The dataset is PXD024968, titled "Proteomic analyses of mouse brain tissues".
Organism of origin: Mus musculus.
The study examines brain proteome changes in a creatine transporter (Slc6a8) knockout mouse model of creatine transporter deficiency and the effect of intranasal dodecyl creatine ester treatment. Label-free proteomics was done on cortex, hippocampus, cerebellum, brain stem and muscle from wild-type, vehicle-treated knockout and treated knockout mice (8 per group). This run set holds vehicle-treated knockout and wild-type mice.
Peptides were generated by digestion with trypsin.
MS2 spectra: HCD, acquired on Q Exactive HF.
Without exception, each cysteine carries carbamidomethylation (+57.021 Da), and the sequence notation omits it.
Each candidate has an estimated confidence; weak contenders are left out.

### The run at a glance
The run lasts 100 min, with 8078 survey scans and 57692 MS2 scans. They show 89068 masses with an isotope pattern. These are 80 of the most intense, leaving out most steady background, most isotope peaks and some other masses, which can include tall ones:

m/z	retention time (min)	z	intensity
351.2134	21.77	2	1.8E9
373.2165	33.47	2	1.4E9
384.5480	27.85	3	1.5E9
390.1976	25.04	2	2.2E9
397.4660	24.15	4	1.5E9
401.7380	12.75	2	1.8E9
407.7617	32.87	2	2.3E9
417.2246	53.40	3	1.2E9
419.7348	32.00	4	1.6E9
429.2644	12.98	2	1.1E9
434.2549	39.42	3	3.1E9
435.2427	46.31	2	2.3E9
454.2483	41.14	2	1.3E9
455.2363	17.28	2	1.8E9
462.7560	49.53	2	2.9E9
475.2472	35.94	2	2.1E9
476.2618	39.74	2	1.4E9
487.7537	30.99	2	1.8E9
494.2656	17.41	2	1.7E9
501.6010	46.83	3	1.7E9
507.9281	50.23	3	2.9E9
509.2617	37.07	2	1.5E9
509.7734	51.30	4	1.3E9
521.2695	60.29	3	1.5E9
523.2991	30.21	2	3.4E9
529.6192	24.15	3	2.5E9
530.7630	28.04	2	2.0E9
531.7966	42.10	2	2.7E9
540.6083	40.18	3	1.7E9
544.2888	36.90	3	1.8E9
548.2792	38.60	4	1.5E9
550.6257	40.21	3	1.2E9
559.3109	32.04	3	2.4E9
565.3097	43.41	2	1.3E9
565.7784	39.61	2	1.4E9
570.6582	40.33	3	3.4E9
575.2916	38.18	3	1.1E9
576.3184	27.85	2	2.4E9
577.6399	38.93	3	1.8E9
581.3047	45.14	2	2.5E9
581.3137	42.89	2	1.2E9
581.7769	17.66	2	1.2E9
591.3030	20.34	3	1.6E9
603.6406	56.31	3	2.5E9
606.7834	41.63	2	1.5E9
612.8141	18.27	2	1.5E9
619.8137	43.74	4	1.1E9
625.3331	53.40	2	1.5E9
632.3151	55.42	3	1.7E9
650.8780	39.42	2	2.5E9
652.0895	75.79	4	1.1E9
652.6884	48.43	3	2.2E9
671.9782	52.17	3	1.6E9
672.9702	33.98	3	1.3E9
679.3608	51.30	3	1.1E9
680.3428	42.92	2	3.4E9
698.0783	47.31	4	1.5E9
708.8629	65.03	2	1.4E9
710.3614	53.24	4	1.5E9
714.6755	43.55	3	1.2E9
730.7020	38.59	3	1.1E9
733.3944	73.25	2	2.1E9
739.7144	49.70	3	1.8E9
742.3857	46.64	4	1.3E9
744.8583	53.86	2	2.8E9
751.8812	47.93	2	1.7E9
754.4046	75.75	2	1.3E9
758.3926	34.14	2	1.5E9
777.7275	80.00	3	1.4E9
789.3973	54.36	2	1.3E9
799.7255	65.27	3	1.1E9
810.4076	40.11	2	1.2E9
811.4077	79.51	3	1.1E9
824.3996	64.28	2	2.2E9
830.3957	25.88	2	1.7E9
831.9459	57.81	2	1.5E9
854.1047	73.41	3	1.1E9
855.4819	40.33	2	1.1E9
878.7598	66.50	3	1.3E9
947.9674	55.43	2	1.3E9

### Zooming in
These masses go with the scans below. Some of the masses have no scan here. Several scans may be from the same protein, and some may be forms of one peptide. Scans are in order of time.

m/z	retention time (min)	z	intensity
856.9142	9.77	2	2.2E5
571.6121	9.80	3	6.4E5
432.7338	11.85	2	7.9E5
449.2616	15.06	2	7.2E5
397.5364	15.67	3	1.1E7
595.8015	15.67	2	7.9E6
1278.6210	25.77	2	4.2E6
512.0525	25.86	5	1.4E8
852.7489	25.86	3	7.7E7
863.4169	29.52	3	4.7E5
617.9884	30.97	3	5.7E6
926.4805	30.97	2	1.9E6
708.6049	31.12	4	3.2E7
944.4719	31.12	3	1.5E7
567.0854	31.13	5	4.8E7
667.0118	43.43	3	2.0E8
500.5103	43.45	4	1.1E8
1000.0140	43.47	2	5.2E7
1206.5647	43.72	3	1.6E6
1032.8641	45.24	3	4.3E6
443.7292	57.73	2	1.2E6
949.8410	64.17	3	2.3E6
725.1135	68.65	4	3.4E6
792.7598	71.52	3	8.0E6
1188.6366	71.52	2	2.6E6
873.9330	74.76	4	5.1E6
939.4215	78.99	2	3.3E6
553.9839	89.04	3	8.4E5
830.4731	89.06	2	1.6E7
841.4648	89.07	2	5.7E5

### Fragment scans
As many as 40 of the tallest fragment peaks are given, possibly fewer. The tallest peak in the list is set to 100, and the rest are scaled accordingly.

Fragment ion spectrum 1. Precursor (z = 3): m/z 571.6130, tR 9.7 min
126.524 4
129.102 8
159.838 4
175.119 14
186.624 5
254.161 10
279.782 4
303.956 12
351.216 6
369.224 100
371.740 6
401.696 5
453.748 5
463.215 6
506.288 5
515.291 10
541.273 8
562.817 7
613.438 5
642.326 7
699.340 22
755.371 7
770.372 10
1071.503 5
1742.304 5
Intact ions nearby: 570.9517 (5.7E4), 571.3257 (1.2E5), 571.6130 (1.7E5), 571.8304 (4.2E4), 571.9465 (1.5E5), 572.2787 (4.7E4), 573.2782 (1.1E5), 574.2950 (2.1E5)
Fragment assignments: y1 = 175.119, b2 = 254.161, y3-H2O = 351.216, y3 = 369.224, b8-H2O(2+) = 463.215, y5 = 541.273, y6 = 642.326, y7 = 699.340, b6 = 755.371, y8 = 770.372, b10 = 1071.503
Plausible peptides:
* RPKEEDTSAGTGDPPR, probability 0.99

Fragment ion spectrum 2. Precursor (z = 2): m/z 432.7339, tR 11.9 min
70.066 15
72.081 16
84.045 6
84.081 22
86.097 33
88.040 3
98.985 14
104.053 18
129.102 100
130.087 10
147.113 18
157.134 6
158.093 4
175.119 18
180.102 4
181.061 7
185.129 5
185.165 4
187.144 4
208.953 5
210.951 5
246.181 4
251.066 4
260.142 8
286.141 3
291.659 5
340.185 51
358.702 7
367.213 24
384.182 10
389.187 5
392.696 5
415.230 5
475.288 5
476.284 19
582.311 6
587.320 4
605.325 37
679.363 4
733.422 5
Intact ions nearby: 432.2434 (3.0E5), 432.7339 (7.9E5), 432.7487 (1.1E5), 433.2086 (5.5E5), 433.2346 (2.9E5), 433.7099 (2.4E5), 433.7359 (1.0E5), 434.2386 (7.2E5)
Fragment assignments: imm(E-H2O) = 84.045, imm(K-NH3) = 84.081, imm(L/I) = 86.097, imm(M) = 104.053, y1-NH3 = 158.093, y1 = 175.119, b2 = 260.142, y6-NH3(2+) = 358.702, y6(2+) = 367.213, b3 = 389.187, y4 = 476.284, y5-H2O = 587.320, y5 = 605.325, y6 = 733.422
Plausible peptides:
* MKESITR, probability 0.99

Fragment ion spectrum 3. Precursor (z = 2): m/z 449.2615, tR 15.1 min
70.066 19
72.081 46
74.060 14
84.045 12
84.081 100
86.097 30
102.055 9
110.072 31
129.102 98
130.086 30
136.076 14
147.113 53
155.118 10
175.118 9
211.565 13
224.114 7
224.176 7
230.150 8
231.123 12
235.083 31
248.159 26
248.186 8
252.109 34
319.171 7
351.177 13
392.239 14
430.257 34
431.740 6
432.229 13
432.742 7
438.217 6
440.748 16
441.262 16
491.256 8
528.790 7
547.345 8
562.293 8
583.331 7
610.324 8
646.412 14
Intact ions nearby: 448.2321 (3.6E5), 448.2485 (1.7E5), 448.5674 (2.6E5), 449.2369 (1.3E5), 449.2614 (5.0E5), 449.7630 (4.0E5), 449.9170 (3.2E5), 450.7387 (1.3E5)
Fragment assignments: imm(V) = 72.081, imm(T) = 74.060, imm(K-NH3) = 84.081, imm(L/I) = 86.097, imm(H) = 110.072, y1-H2O = 129.102, y1-NH3 = 130.086, y1 = 147.113, a2 = 224.114, y2-H2O = 230.150, b2-NH3 = 235.083, y2 = 248.159, b2 = 252.109, b3 = 351.177, y7(2+) = 392.239, parent-NH3(2+) = 440.748, y5 = 547.345, y6 = 646.412
Plausible peptides:
* NHVSLVTK, probability 0.99

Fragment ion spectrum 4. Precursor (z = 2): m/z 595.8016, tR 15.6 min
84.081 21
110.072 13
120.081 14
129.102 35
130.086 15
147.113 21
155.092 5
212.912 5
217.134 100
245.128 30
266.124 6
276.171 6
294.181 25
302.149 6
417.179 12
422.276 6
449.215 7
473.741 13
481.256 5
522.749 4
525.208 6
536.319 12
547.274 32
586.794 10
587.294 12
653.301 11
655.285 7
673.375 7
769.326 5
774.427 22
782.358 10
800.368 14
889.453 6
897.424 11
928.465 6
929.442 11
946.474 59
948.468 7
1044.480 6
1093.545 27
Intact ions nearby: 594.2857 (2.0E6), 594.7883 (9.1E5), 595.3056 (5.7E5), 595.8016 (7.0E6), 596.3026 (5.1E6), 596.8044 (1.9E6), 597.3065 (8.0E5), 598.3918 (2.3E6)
Fragment assignments: imm(K-NH3) = 84.081, imm(H) = 110.072, imm(F) = 120.081, y1-H2O = 129.102, y1-NH3 = 130.086, y1 = 147.113, a2 = 217.134, b2 = 245.128, y2-H2O = 276.171, y2 = 294.181, b3 = 302.149, b4 = 417.179, y3 = 422.276, b8(2+) = 449.215, y8(2+) = 473.741, b9(2+) = 522.749, y4 = 536.319, y9(2+) = 547.274, parent-H2O(2+) = 586.794, parent-NH3(2+) = 587.294, b6 = 655.285, y5 = 673.375, b7 = 769.326, y6 = 774.427, y7 = 889.453, b8 = 897.424, y8-H2O = 928.465, y8-NH3 = 929.442, y8 = 946.474, b9 = 1044.480, y9 = 1093.545
Plausible peptides:
* PFGN(+0.98)THNKFK, probability 0.99

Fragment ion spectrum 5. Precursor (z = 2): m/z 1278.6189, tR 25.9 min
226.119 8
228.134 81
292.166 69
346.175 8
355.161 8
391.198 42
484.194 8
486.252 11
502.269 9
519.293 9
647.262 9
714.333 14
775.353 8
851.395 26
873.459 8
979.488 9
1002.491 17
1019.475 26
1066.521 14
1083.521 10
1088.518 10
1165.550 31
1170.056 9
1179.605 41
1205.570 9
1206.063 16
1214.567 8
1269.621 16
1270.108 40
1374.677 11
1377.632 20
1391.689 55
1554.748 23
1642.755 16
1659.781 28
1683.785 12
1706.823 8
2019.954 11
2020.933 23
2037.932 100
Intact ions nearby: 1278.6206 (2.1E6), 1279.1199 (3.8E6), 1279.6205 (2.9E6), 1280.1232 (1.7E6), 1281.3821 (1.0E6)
Fragment assignments: int. PQ = 226.119, b2 = 228.134, int. YK = 292.166, int. PQE = 355.161, b3 = 391.198, y4 = 486.252, b4-NH3 = 502.269, b4 = 519.293, y6 = 714.333, y7 = 851.395, y8 = 979.488, b8 = 1002.491, y17(2+) = 1019.475, y9 = 1066.521, y18(2+) = 1083.521, b9 = 1165.550, b19(2+) = 1170.056, y10 = 1179.605, b20(2+) = 1205.570, b20(2+) iso1 = 1206.063, parent-H2O(2+) = 1269.621, parent-NH3(2+) = 1270.108, b11 = 1377.632, y12 = 1391.689, y13 = 1554.748, y14 = 1683.785, y17-H2O = 2019.954, y17-NH3 = 2020.933, y17 = 2037.932
Plausible peptides:
* LNYKPQEEYPDLSKHNNHMAK, probability 0.99

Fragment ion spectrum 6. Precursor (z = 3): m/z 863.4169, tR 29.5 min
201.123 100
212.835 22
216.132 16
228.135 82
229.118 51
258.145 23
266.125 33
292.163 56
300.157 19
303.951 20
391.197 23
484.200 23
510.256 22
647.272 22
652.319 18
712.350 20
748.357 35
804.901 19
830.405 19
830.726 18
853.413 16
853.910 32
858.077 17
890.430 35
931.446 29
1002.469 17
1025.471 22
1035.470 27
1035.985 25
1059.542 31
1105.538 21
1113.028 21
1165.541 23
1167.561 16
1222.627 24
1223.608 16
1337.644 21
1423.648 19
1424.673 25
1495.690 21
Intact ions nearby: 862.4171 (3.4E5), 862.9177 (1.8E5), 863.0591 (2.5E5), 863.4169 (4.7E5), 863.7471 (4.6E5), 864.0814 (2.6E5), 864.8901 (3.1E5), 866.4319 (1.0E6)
Fragment assignments: y2-NH3 = 201.123, b2 = 228.135, b5-NH3(2+) = 300.157, b3 = 391.197, int. PQEE = 484.200, y12(2+) = 712.350, y17(2+) = 1035.470, b9 = 1165.541, y12 = 1423.648
Plausible peptides:
* LNYKPQEEYP(+15.99)DLSKHNNHM(+15.99)AK, probability 0.20
* LNYKPQEEYPDLSKHNNH(+15.99)M(+15.99)AK, probability 0.10
* LNYKPQEEYPDLSKH(+15.99)NNHM(+15.99)AK, probability 0.05
Localization is not certain.

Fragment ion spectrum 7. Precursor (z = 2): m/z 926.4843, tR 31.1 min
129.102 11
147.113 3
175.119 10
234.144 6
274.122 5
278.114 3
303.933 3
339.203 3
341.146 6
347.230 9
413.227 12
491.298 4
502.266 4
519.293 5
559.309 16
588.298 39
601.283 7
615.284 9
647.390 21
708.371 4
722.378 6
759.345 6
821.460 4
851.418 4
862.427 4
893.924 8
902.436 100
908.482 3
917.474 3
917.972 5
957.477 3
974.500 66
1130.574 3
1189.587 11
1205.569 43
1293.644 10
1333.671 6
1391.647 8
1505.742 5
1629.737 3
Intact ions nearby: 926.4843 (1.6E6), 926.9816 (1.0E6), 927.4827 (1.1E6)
Fragment assignments: y1-H2O = 129.102, y1 = 147.113, y2 = 234.144, b3-NH3 = 339.203, y3 = 347.230, a4 = 491.298, b4-NH3 = 502.266, b4 = 519.293, y5 = 559.309, b5 = 647.390, y6 = 722.378, y7 = 851.418, y14(2+) = 862.427, parent-H2O(2+) = 917.474, parent-NH3(2+) = 917.972, b9 = 1130.574, y10 = 1205.569, b10 = 1293.644, y11 = 1333.671, b12 = 1505.742
Plausible peptides:
* KLNYKPQEEYPDLSK, probability 0.99

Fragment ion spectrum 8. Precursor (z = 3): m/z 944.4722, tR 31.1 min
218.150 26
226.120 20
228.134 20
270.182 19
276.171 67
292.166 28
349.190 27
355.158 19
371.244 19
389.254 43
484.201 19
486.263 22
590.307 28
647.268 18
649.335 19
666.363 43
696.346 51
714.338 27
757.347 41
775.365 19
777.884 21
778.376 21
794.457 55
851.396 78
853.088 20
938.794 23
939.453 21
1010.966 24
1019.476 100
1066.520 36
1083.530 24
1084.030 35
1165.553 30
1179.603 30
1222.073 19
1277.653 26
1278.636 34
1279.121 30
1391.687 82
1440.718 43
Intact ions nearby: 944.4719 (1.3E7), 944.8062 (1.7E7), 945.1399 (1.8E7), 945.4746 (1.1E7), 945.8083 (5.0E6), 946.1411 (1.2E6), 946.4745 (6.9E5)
Against scan 5, the neutral mass is about 275.17 Da heavier. Recurring here: that scan's y6, y7, y9, y10, y12, y17(2+) and y18(2+). Shifted by that mass: that scan's b3 to 666.363 (b5 here), b4 to 794.457 (b6 here), b8 to 1277.653 (b10 here), b9 to 1440.718 (b11 here).
Fragment assignments: y2 = 218.150, int. PQ = 226.120, int. LN = 228.134, b2 = 276.171, int. YK = 292.166, y3 = 349.190, b3-H2O = 371.244, b3 = 389.254, int. PQEE = 484.201, y10(2+) = 590.307, int. PQEEY = 647.268, b5-NH3 = 649.335, b5 = 666.363, y12(2+) = 696.346, y6 = 714.338, y13(2+) = 777.884, b6 = 794.457, y7 = 851.396, parent-NH3(3+) = 938.794, y17-NH3(2+) = 1010.966, y17(2+) = 1019.476, y9 = 1066.520, y18(2+) = 1083.530, y18(2+) iso1 = 1084.030, y10 = 1179.603, y20(2+) = 1222.073, b10 = 1277.653, y12 = 1391.687, b11 = 1440.718
Plausible peptides:
* FKLNYKPQEEYPDLSKHNNHMAK, probability 0.99

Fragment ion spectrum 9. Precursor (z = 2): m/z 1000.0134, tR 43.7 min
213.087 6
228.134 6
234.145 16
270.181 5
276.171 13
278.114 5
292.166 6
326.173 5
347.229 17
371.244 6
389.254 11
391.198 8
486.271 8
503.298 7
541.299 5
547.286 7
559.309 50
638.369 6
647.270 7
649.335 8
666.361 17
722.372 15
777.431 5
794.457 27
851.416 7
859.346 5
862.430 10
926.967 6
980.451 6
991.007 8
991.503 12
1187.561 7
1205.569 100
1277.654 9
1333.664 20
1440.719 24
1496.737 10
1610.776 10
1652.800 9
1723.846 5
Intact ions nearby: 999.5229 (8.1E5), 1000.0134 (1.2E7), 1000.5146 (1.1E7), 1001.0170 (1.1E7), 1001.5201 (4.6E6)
Relative to scan 7, this peptide measures about 147.06 Da heavier. The peaks in common include scan 7's y2, y3, y5, y6, y7, y10, y11 and y14(2+). Shifted by that mass: scan 7's b4 to 666.361 (b5 here), b5 to 794.457 (b6 here), b9 to 1277.654 (b10 here), b10 to 1440.719 (b11 here), b12 to 1652.800 (b13 here).
Fragment assignments: int. PD = 213.087, int. LN = 228.134, y2 = 234.145, b2 = 276.171, int. NY = 278.114, int. YK = 292.166, int. PDL = 326.173, y3 = 347.229, b3-H2O = 371.244, b3 = 389.254, int. LNY = 391.198, b4-NH3 = 486.271, b4 = 503.298, y5-H2O = 541.299, y5 = 559.309, a5 = 638.369, int. PQEEY = 647.270, b5-NH3 = 649.335, b5 = 666.361, y6 = 722.372, b6-NH3 = 777.431, b6 = 794.457, y7 = 851.416, y14(2+) = 862.430, b15(2+) = 926.967, y8 = 980.451, parent-H2O(2+) = 991.007, parent-NH3(2+) = 991.503, y10-H2O = 1187.561, y10 = 1205.569, b10 = 1277.654, y11 = 1333.664, b11 = 1440.719, y12 = 1496.737, y13 = 1610.776, b13 = 1652.800, y14 = 1723.846
Plausible peptides:
* FKLNYKPQEEYPDLSK, probability 0.99

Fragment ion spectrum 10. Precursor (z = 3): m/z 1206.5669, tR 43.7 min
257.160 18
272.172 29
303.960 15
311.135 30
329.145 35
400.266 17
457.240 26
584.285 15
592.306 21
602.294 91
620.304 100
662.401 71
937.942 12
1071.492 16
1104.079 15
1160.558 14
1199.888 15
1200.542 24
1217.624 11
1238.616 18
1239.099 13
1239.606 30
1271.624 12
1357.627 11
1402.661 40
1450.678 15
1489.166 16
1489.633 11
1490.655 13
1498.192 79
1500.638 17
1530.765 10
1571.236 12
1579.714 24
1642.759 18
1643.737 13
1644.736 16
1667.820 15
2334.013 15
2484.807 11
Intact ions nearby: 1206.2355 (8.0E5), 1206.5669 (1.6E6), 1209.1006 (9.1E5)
Fragment assignments: int. QK = 257.160, y2 = 272.172, b3-H2O = 311.135, b3 = 329.145, y3 = 400.266, b4 = 457.240, a5 = 592.306, b5-H2O = 602.294, b5 = 620.304, y5 = 662.401, y9 = 1160.558, parent-NH3(3+) = 1199.888, y18(2+) = 1200.542, y10-NH3 = 1271.624, y11 = 1402.661, y24-H2O(2+) = 1489.166, y24(2+) = 1498.192, y12 = 1530.765, y25(2+) = 1579.714, y13 = 1667.820
Plausible peptides:
* EAQKYPNAELAWCQEEHKNQGYYDYVKPR via the M+3 peak, probability 0.90

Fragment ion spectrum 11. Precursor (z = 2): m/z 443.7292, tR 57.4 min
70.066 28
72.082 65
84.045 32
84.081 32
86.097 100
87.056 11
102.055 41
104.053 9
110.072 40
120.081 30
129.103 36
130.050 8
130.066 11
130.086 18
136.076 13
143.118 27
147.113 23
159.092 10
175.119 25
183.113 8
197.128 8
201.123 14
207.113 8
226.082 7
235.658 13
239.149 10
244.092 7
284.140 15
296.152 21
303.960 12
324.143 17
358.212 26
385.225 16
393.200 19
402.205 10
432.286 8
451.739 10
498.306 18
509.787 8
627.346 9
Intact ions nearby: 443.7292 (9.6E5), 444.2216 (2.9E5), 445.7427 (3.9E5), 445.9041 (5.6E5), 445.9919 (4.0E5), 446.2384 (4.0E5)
Fragment assignments: imm(P) = 70.066, imm(K-NH3) = 84.081, imm(L/I) = 86.097, imm(M) = 104.053, y1-H2O = 129.103, y1-NH3 = 130.086, y1 = 147.113, imm(W) = 159.092, a2 = 201.123
Plausible peptides:
* DLPPWMK, probability 0.60

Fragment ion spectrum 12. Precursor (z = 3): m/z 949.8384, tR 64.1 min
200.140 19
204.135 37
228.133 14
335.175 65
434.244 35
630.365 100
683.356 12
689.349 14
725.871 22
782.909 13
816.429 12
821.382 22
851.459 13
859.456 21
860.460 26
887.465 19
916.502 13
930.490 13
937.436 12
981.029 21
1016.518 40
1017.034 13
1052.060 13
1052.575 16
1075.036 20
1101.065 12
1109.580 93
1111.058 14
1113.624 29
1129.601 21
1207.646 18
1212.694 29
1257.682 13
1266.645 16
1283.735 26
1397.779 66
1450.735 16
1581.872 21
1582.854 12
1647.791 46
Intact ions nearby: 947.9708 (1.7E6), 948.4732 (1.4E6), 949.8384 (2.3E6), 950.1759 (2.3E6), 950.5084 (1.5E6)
Fragment assignments: int. NI-CO = 200.140, y2 = 204.135, int. NI = 228.133, y3 = 335.175, y4 = 434.244, y6 = 630.365, y14(2+) = 725.871, y8 = 816.429, b16-NH3(2+) = 851.459, y9 = 887.465, b17(2+) = 916.502, b18(2+) = 981.029, y10 = 1016.518, b20(2+) = 1052.060, b21-NH3(2+) = 1101.065, b21(2+) = 1109.580, b10 = 1113.624, y11 = 1129.601, b23(2+) = 1207.646, b11 = 1212.694, y24-H2O(2+) = 1257.682, y12 = 1266.645, b12 = 1283.735, b13 = 1397.779, y14 = 1450.735, b15 = 1581.872
Plausible peptides:
* VTDRNITLSLVANPSHLEAADPVVMGK, probability 0.99

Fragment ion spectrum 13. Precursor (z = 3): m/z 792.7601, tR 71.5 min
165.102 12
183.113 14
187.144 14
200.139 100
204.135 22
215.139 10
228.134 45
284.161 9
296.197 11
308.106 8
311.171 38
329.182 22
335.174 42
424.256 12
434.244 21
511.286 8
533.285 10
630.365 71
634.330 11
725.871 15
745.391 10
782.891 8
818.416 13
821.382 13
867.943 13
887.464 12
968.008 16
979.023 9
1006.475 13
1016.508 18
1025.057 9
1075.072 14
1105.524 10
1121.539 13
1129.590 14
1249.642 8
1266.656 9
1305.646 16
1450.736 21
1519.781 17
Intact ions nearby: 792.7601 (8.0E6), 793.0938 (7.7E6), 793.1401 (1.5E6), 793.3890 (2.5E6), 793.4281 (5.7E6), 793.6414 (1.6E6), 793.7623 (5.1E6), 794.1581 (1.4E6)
Compared with scan 12, the neutral mass is about 471.23 Da lighter. Shared peaks include scan 12's y4, y6, y9, y10, y11, y12, y14 and y14(2+).
Fragment assignments: int. IT-CO = 187.144, a2 = 200.139, y2 = 204.135, int. IT = 215.139, b2 = 228.134, int. PVV = 296.197, b3-H2O = 311.171, b3 = 329.182, y3 = 335.174, b4-H2O = 424.256, y4 = 434.244, b5-H2O = 511.286, y6 = 630.365, y14(2+) = 725.871, y7 = 745.391, y15(2+) = 782.891, y16(2+) = 818.416, y17(2+) = 867.943, y9 = 887.464, y19(2+) = 968.008, y10 = 1016.508, y21(2+) = 1075.072, y11 = 1129.590, y12 = 1266.656, y14 = 1450.736
Plausible peptides:
* NITLSLVANPSHLEAADPVVMGK, probability 0.99

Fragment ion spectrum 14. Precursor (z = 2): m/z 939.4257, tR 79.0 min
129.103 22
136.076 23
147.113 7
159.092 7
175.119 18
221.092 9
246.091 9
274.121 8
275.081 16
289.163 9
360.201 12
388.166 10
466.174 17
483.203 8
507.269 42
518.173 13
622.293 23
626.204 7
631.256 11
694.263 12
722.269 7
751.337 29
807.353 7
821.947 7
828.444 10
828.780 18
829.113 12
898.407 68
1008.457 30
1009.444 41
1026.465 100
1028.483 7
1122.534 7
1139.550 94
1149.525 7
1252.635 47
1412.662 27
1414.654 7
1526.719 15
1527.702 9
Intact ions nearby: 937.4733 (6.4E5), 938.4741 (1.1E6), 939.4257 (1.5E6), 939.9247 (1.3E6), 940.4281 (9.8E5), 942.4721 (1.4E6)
Fragment assignments: imm(Y) = 136.076, y1 = 175.119, b2 = 221.092, int. MN = 246.091, int. CL = 274.121, int. NC = 275.081, y2 = 289.163, y3 = 360.201, int. NCL = 388.166, b4 = 466.174, y4 = 507.269, y5 = 622.293, b5 = 626.204, b6-NH3 = 722.269, y6 = 751.337, y7 = 898.407, y8-H2O = 1008.457, y8-NH3 = 1009.444, y8 = 1026.465, y9 = 1139.550, y10 = 1252.635, y11 = 1412.662, y12 = 1526.719
Plausible peptides:
* YGMNCLIQFEDFANR, probability 0.90

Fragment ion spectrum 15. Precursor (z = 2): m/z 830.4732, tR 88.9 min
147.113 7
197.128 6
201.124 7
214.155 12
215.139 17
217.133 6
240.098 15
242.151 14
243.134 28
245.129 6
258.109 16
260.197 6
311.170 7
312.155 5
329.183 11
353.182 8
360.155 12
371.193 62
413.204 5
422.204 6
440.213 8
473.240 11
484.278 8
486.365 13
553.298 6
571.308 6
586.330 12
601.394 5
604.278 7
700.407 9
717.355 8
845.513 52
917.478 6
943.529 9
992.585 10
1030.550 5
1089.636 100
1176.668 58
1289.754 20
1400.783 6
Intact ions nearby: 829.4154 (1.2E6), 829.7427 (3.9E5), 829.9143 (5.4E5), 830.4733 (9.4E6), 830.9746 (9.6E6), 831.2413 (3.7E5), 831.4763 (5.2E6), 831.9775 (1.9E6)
Fragment assignments: y1 = 147.113, int. LS = 201.124, int. QL-CO = 214.155, a2 = 215.139, int. PF-CO = 217.133, int. EQ-H2O = 240.098, int. QL = 242.151, b2 = 243.134, int. PF = 245.129, int. EQ = 258.109, y2 = 260.197, int. QLS-H2O = 311.170, int. QLS = 329.183, b3-H2O = 353.182, int. PFD = 360.155, b3 = 371.193, int. PFDL = 473.240, b4 = 484.278, y4 = 486.365, b5-H2O = 553.298, b5 = 571.308, y5 = 601.394, int. PFPFD = 604.278, y12-H2O(2+) = 700.407, y7 = 845.513, y8 = 992.585, y9 = 1089.636, y10 = 1176.668, y11 = 1289.754, y12-NH3 = 1400.783
Plausible peptides:
* IEQLSPFPFDLLLK, probability 0.99

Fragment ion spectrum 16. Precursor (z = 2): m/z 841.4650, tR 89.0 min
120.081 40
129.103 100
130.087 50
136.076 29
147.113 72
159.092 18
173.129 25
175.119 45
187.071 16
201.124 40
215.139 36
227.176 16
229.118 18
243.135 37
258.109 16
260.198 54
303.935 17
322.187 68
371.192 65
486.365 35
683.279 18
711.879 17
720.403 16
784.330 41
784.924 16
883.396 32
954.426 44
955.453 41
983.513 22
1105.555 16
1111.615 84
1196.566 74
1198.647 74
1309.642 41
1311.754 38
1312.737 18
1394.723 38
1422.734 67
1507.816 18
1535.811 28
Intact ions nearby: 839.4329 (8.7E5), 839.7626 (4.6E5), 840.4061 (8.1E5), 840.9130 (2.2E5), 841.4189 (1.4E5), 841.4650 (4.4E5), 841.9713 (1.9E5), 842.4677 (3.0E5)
Compared with scan 15, the neutral mass is about 21.98 Da heavier. Shared peaks include scan 15's b2, b3, y1, y2 and y4. Moved by the same mass: that scan's y9 to 1111.615, y10 to 1198.647, y11 to 1311.754.
Fragment assignments: imm(F) = 120.081, y1-H2O = 129.103, y1-NH3 = 130.087, y1 = 147.113, int. LS-CO = 173.129, int. LS = 201.124, a2 = 215.139, int. LL = 227.176, b2 = 243.135, int. EQ = 258.109, y2 = 260.198, b3 = 371.192, y4 = 486.365, y12-NH3(2+) = 711.879, y12(2+) = 720.403, y13(2+) = 784.924, y9 = 1111.615, b10 = 1196.566, y10 = 1198.647, b11 = 1309.642, y11 = 1311.754, b12 = 1422.734, a13 = 1507.816, b13 = 1535.811
Plausible peptides:
* IEQLSPFPFDLLLK and a sodium ion in place of a proton (+21.982 Da), position not fixed by the fragments, probability 0.90

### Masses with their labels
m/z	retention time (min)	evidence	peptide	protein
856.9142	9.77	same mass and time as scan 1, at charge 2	RPKEEDTSAGTGDPPR	Usp5
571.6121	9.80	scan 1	RPKEEDTSAGTGDPPR	Usp5
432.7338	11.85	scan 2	MKESITR	Flnc
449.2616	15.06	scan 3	NHVSLVTK	Klhl40
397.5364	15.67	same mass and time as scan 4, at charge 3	PFGN(+0.98)THNKFK	Ckm
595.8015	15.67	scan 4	PFGN(+0.98)THNKFK	Ckm
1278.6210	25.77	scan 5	LNYKPQEEYPDLSKHNNHMAK	Ckm
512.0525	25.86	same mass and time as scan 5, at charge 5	LNYKPQEEYPDLSKHNNHMAK	Ckm
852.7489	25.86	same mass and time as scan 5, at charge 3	LNYKPQEEYPDLSKHNNHMAK	Ckm
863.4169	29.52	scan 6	LNYKPQEEYP(+15.99)DLSKHNNHM(+15.99)AK (only a guess)	Ckm, if the peptide is right
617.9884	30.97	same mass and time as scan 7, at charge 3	KLNYKPQEEYPDLSK	Ckm
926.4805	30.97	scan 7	KLNYKPQEEYPDLSK	Ckm
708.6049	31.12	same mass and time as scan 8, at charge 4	FKLNYKPQEEYPDLSKHNNHMAK	Ckm
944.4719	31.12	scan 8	FKLNYKPQEEYPDLSKHNNHMAK	Ckm
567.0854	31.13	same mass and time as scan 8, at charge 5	FKLNYKPQEEYPDLSKHNNHMAK	Ckm
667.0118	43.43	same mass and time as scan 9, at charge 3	FKLNYKPQEEYPDLSK	Ckm
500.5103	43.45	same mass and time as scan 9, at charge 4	FKLNYKPQEEYPDLSK	Ckm
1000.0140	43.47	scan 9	FKLNYKPQEEYPDLSK	Ckm
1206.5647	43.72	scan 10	EAQKYPNAELAWCQEEHKNQGYYDYVKPR via the M+3 peak	Ogdh
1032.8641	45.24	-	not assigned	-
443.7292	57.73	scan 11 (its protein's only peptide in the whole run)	DLPPWMK (uncertain)	Prkdc, if the peptide is right (rests on one peptide)
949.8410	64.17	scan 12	VTDRNITLSLVANPSHLEAADPVVMGK	Ogdh
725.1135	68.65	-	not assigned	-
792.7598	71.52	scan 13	NITLSLVANPSHLEAADPVVMGK	Ogdh
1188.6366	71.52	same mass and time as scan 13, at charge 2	NITLSLVANPSHLEAADPVVMGK	Ogdh
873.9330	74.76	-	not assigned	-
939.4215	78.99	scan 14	YGMNCLIQFEDFANR	Me1
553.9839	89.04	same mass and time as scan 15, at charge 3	IEQLSPFPFDLLLK	Ogdh
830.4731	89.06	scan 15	IEQLSPFPFDLLLK	Ogdh
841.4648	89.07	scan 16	IEQLSPFPFDLLLK + a sodium ion in place of a proton (+21.982 Da) (site open)	Ogdh

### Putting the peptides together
- Scans 4, 5, 7, 8 and 9: 5 peptides of Creatine kinase M-type (Ckm, P07310). These scans cover residues 2-32 of its 381 residues. Scan 6 may belong here too.
- Scans 10, 12, 13, 15 and 16: 4 peptides of 2-oxoglutarate dehydrogenase complex component E1 (Ogdh, Q60597). These scans cover residues 361-387 and 930-972 of its 1023 residues.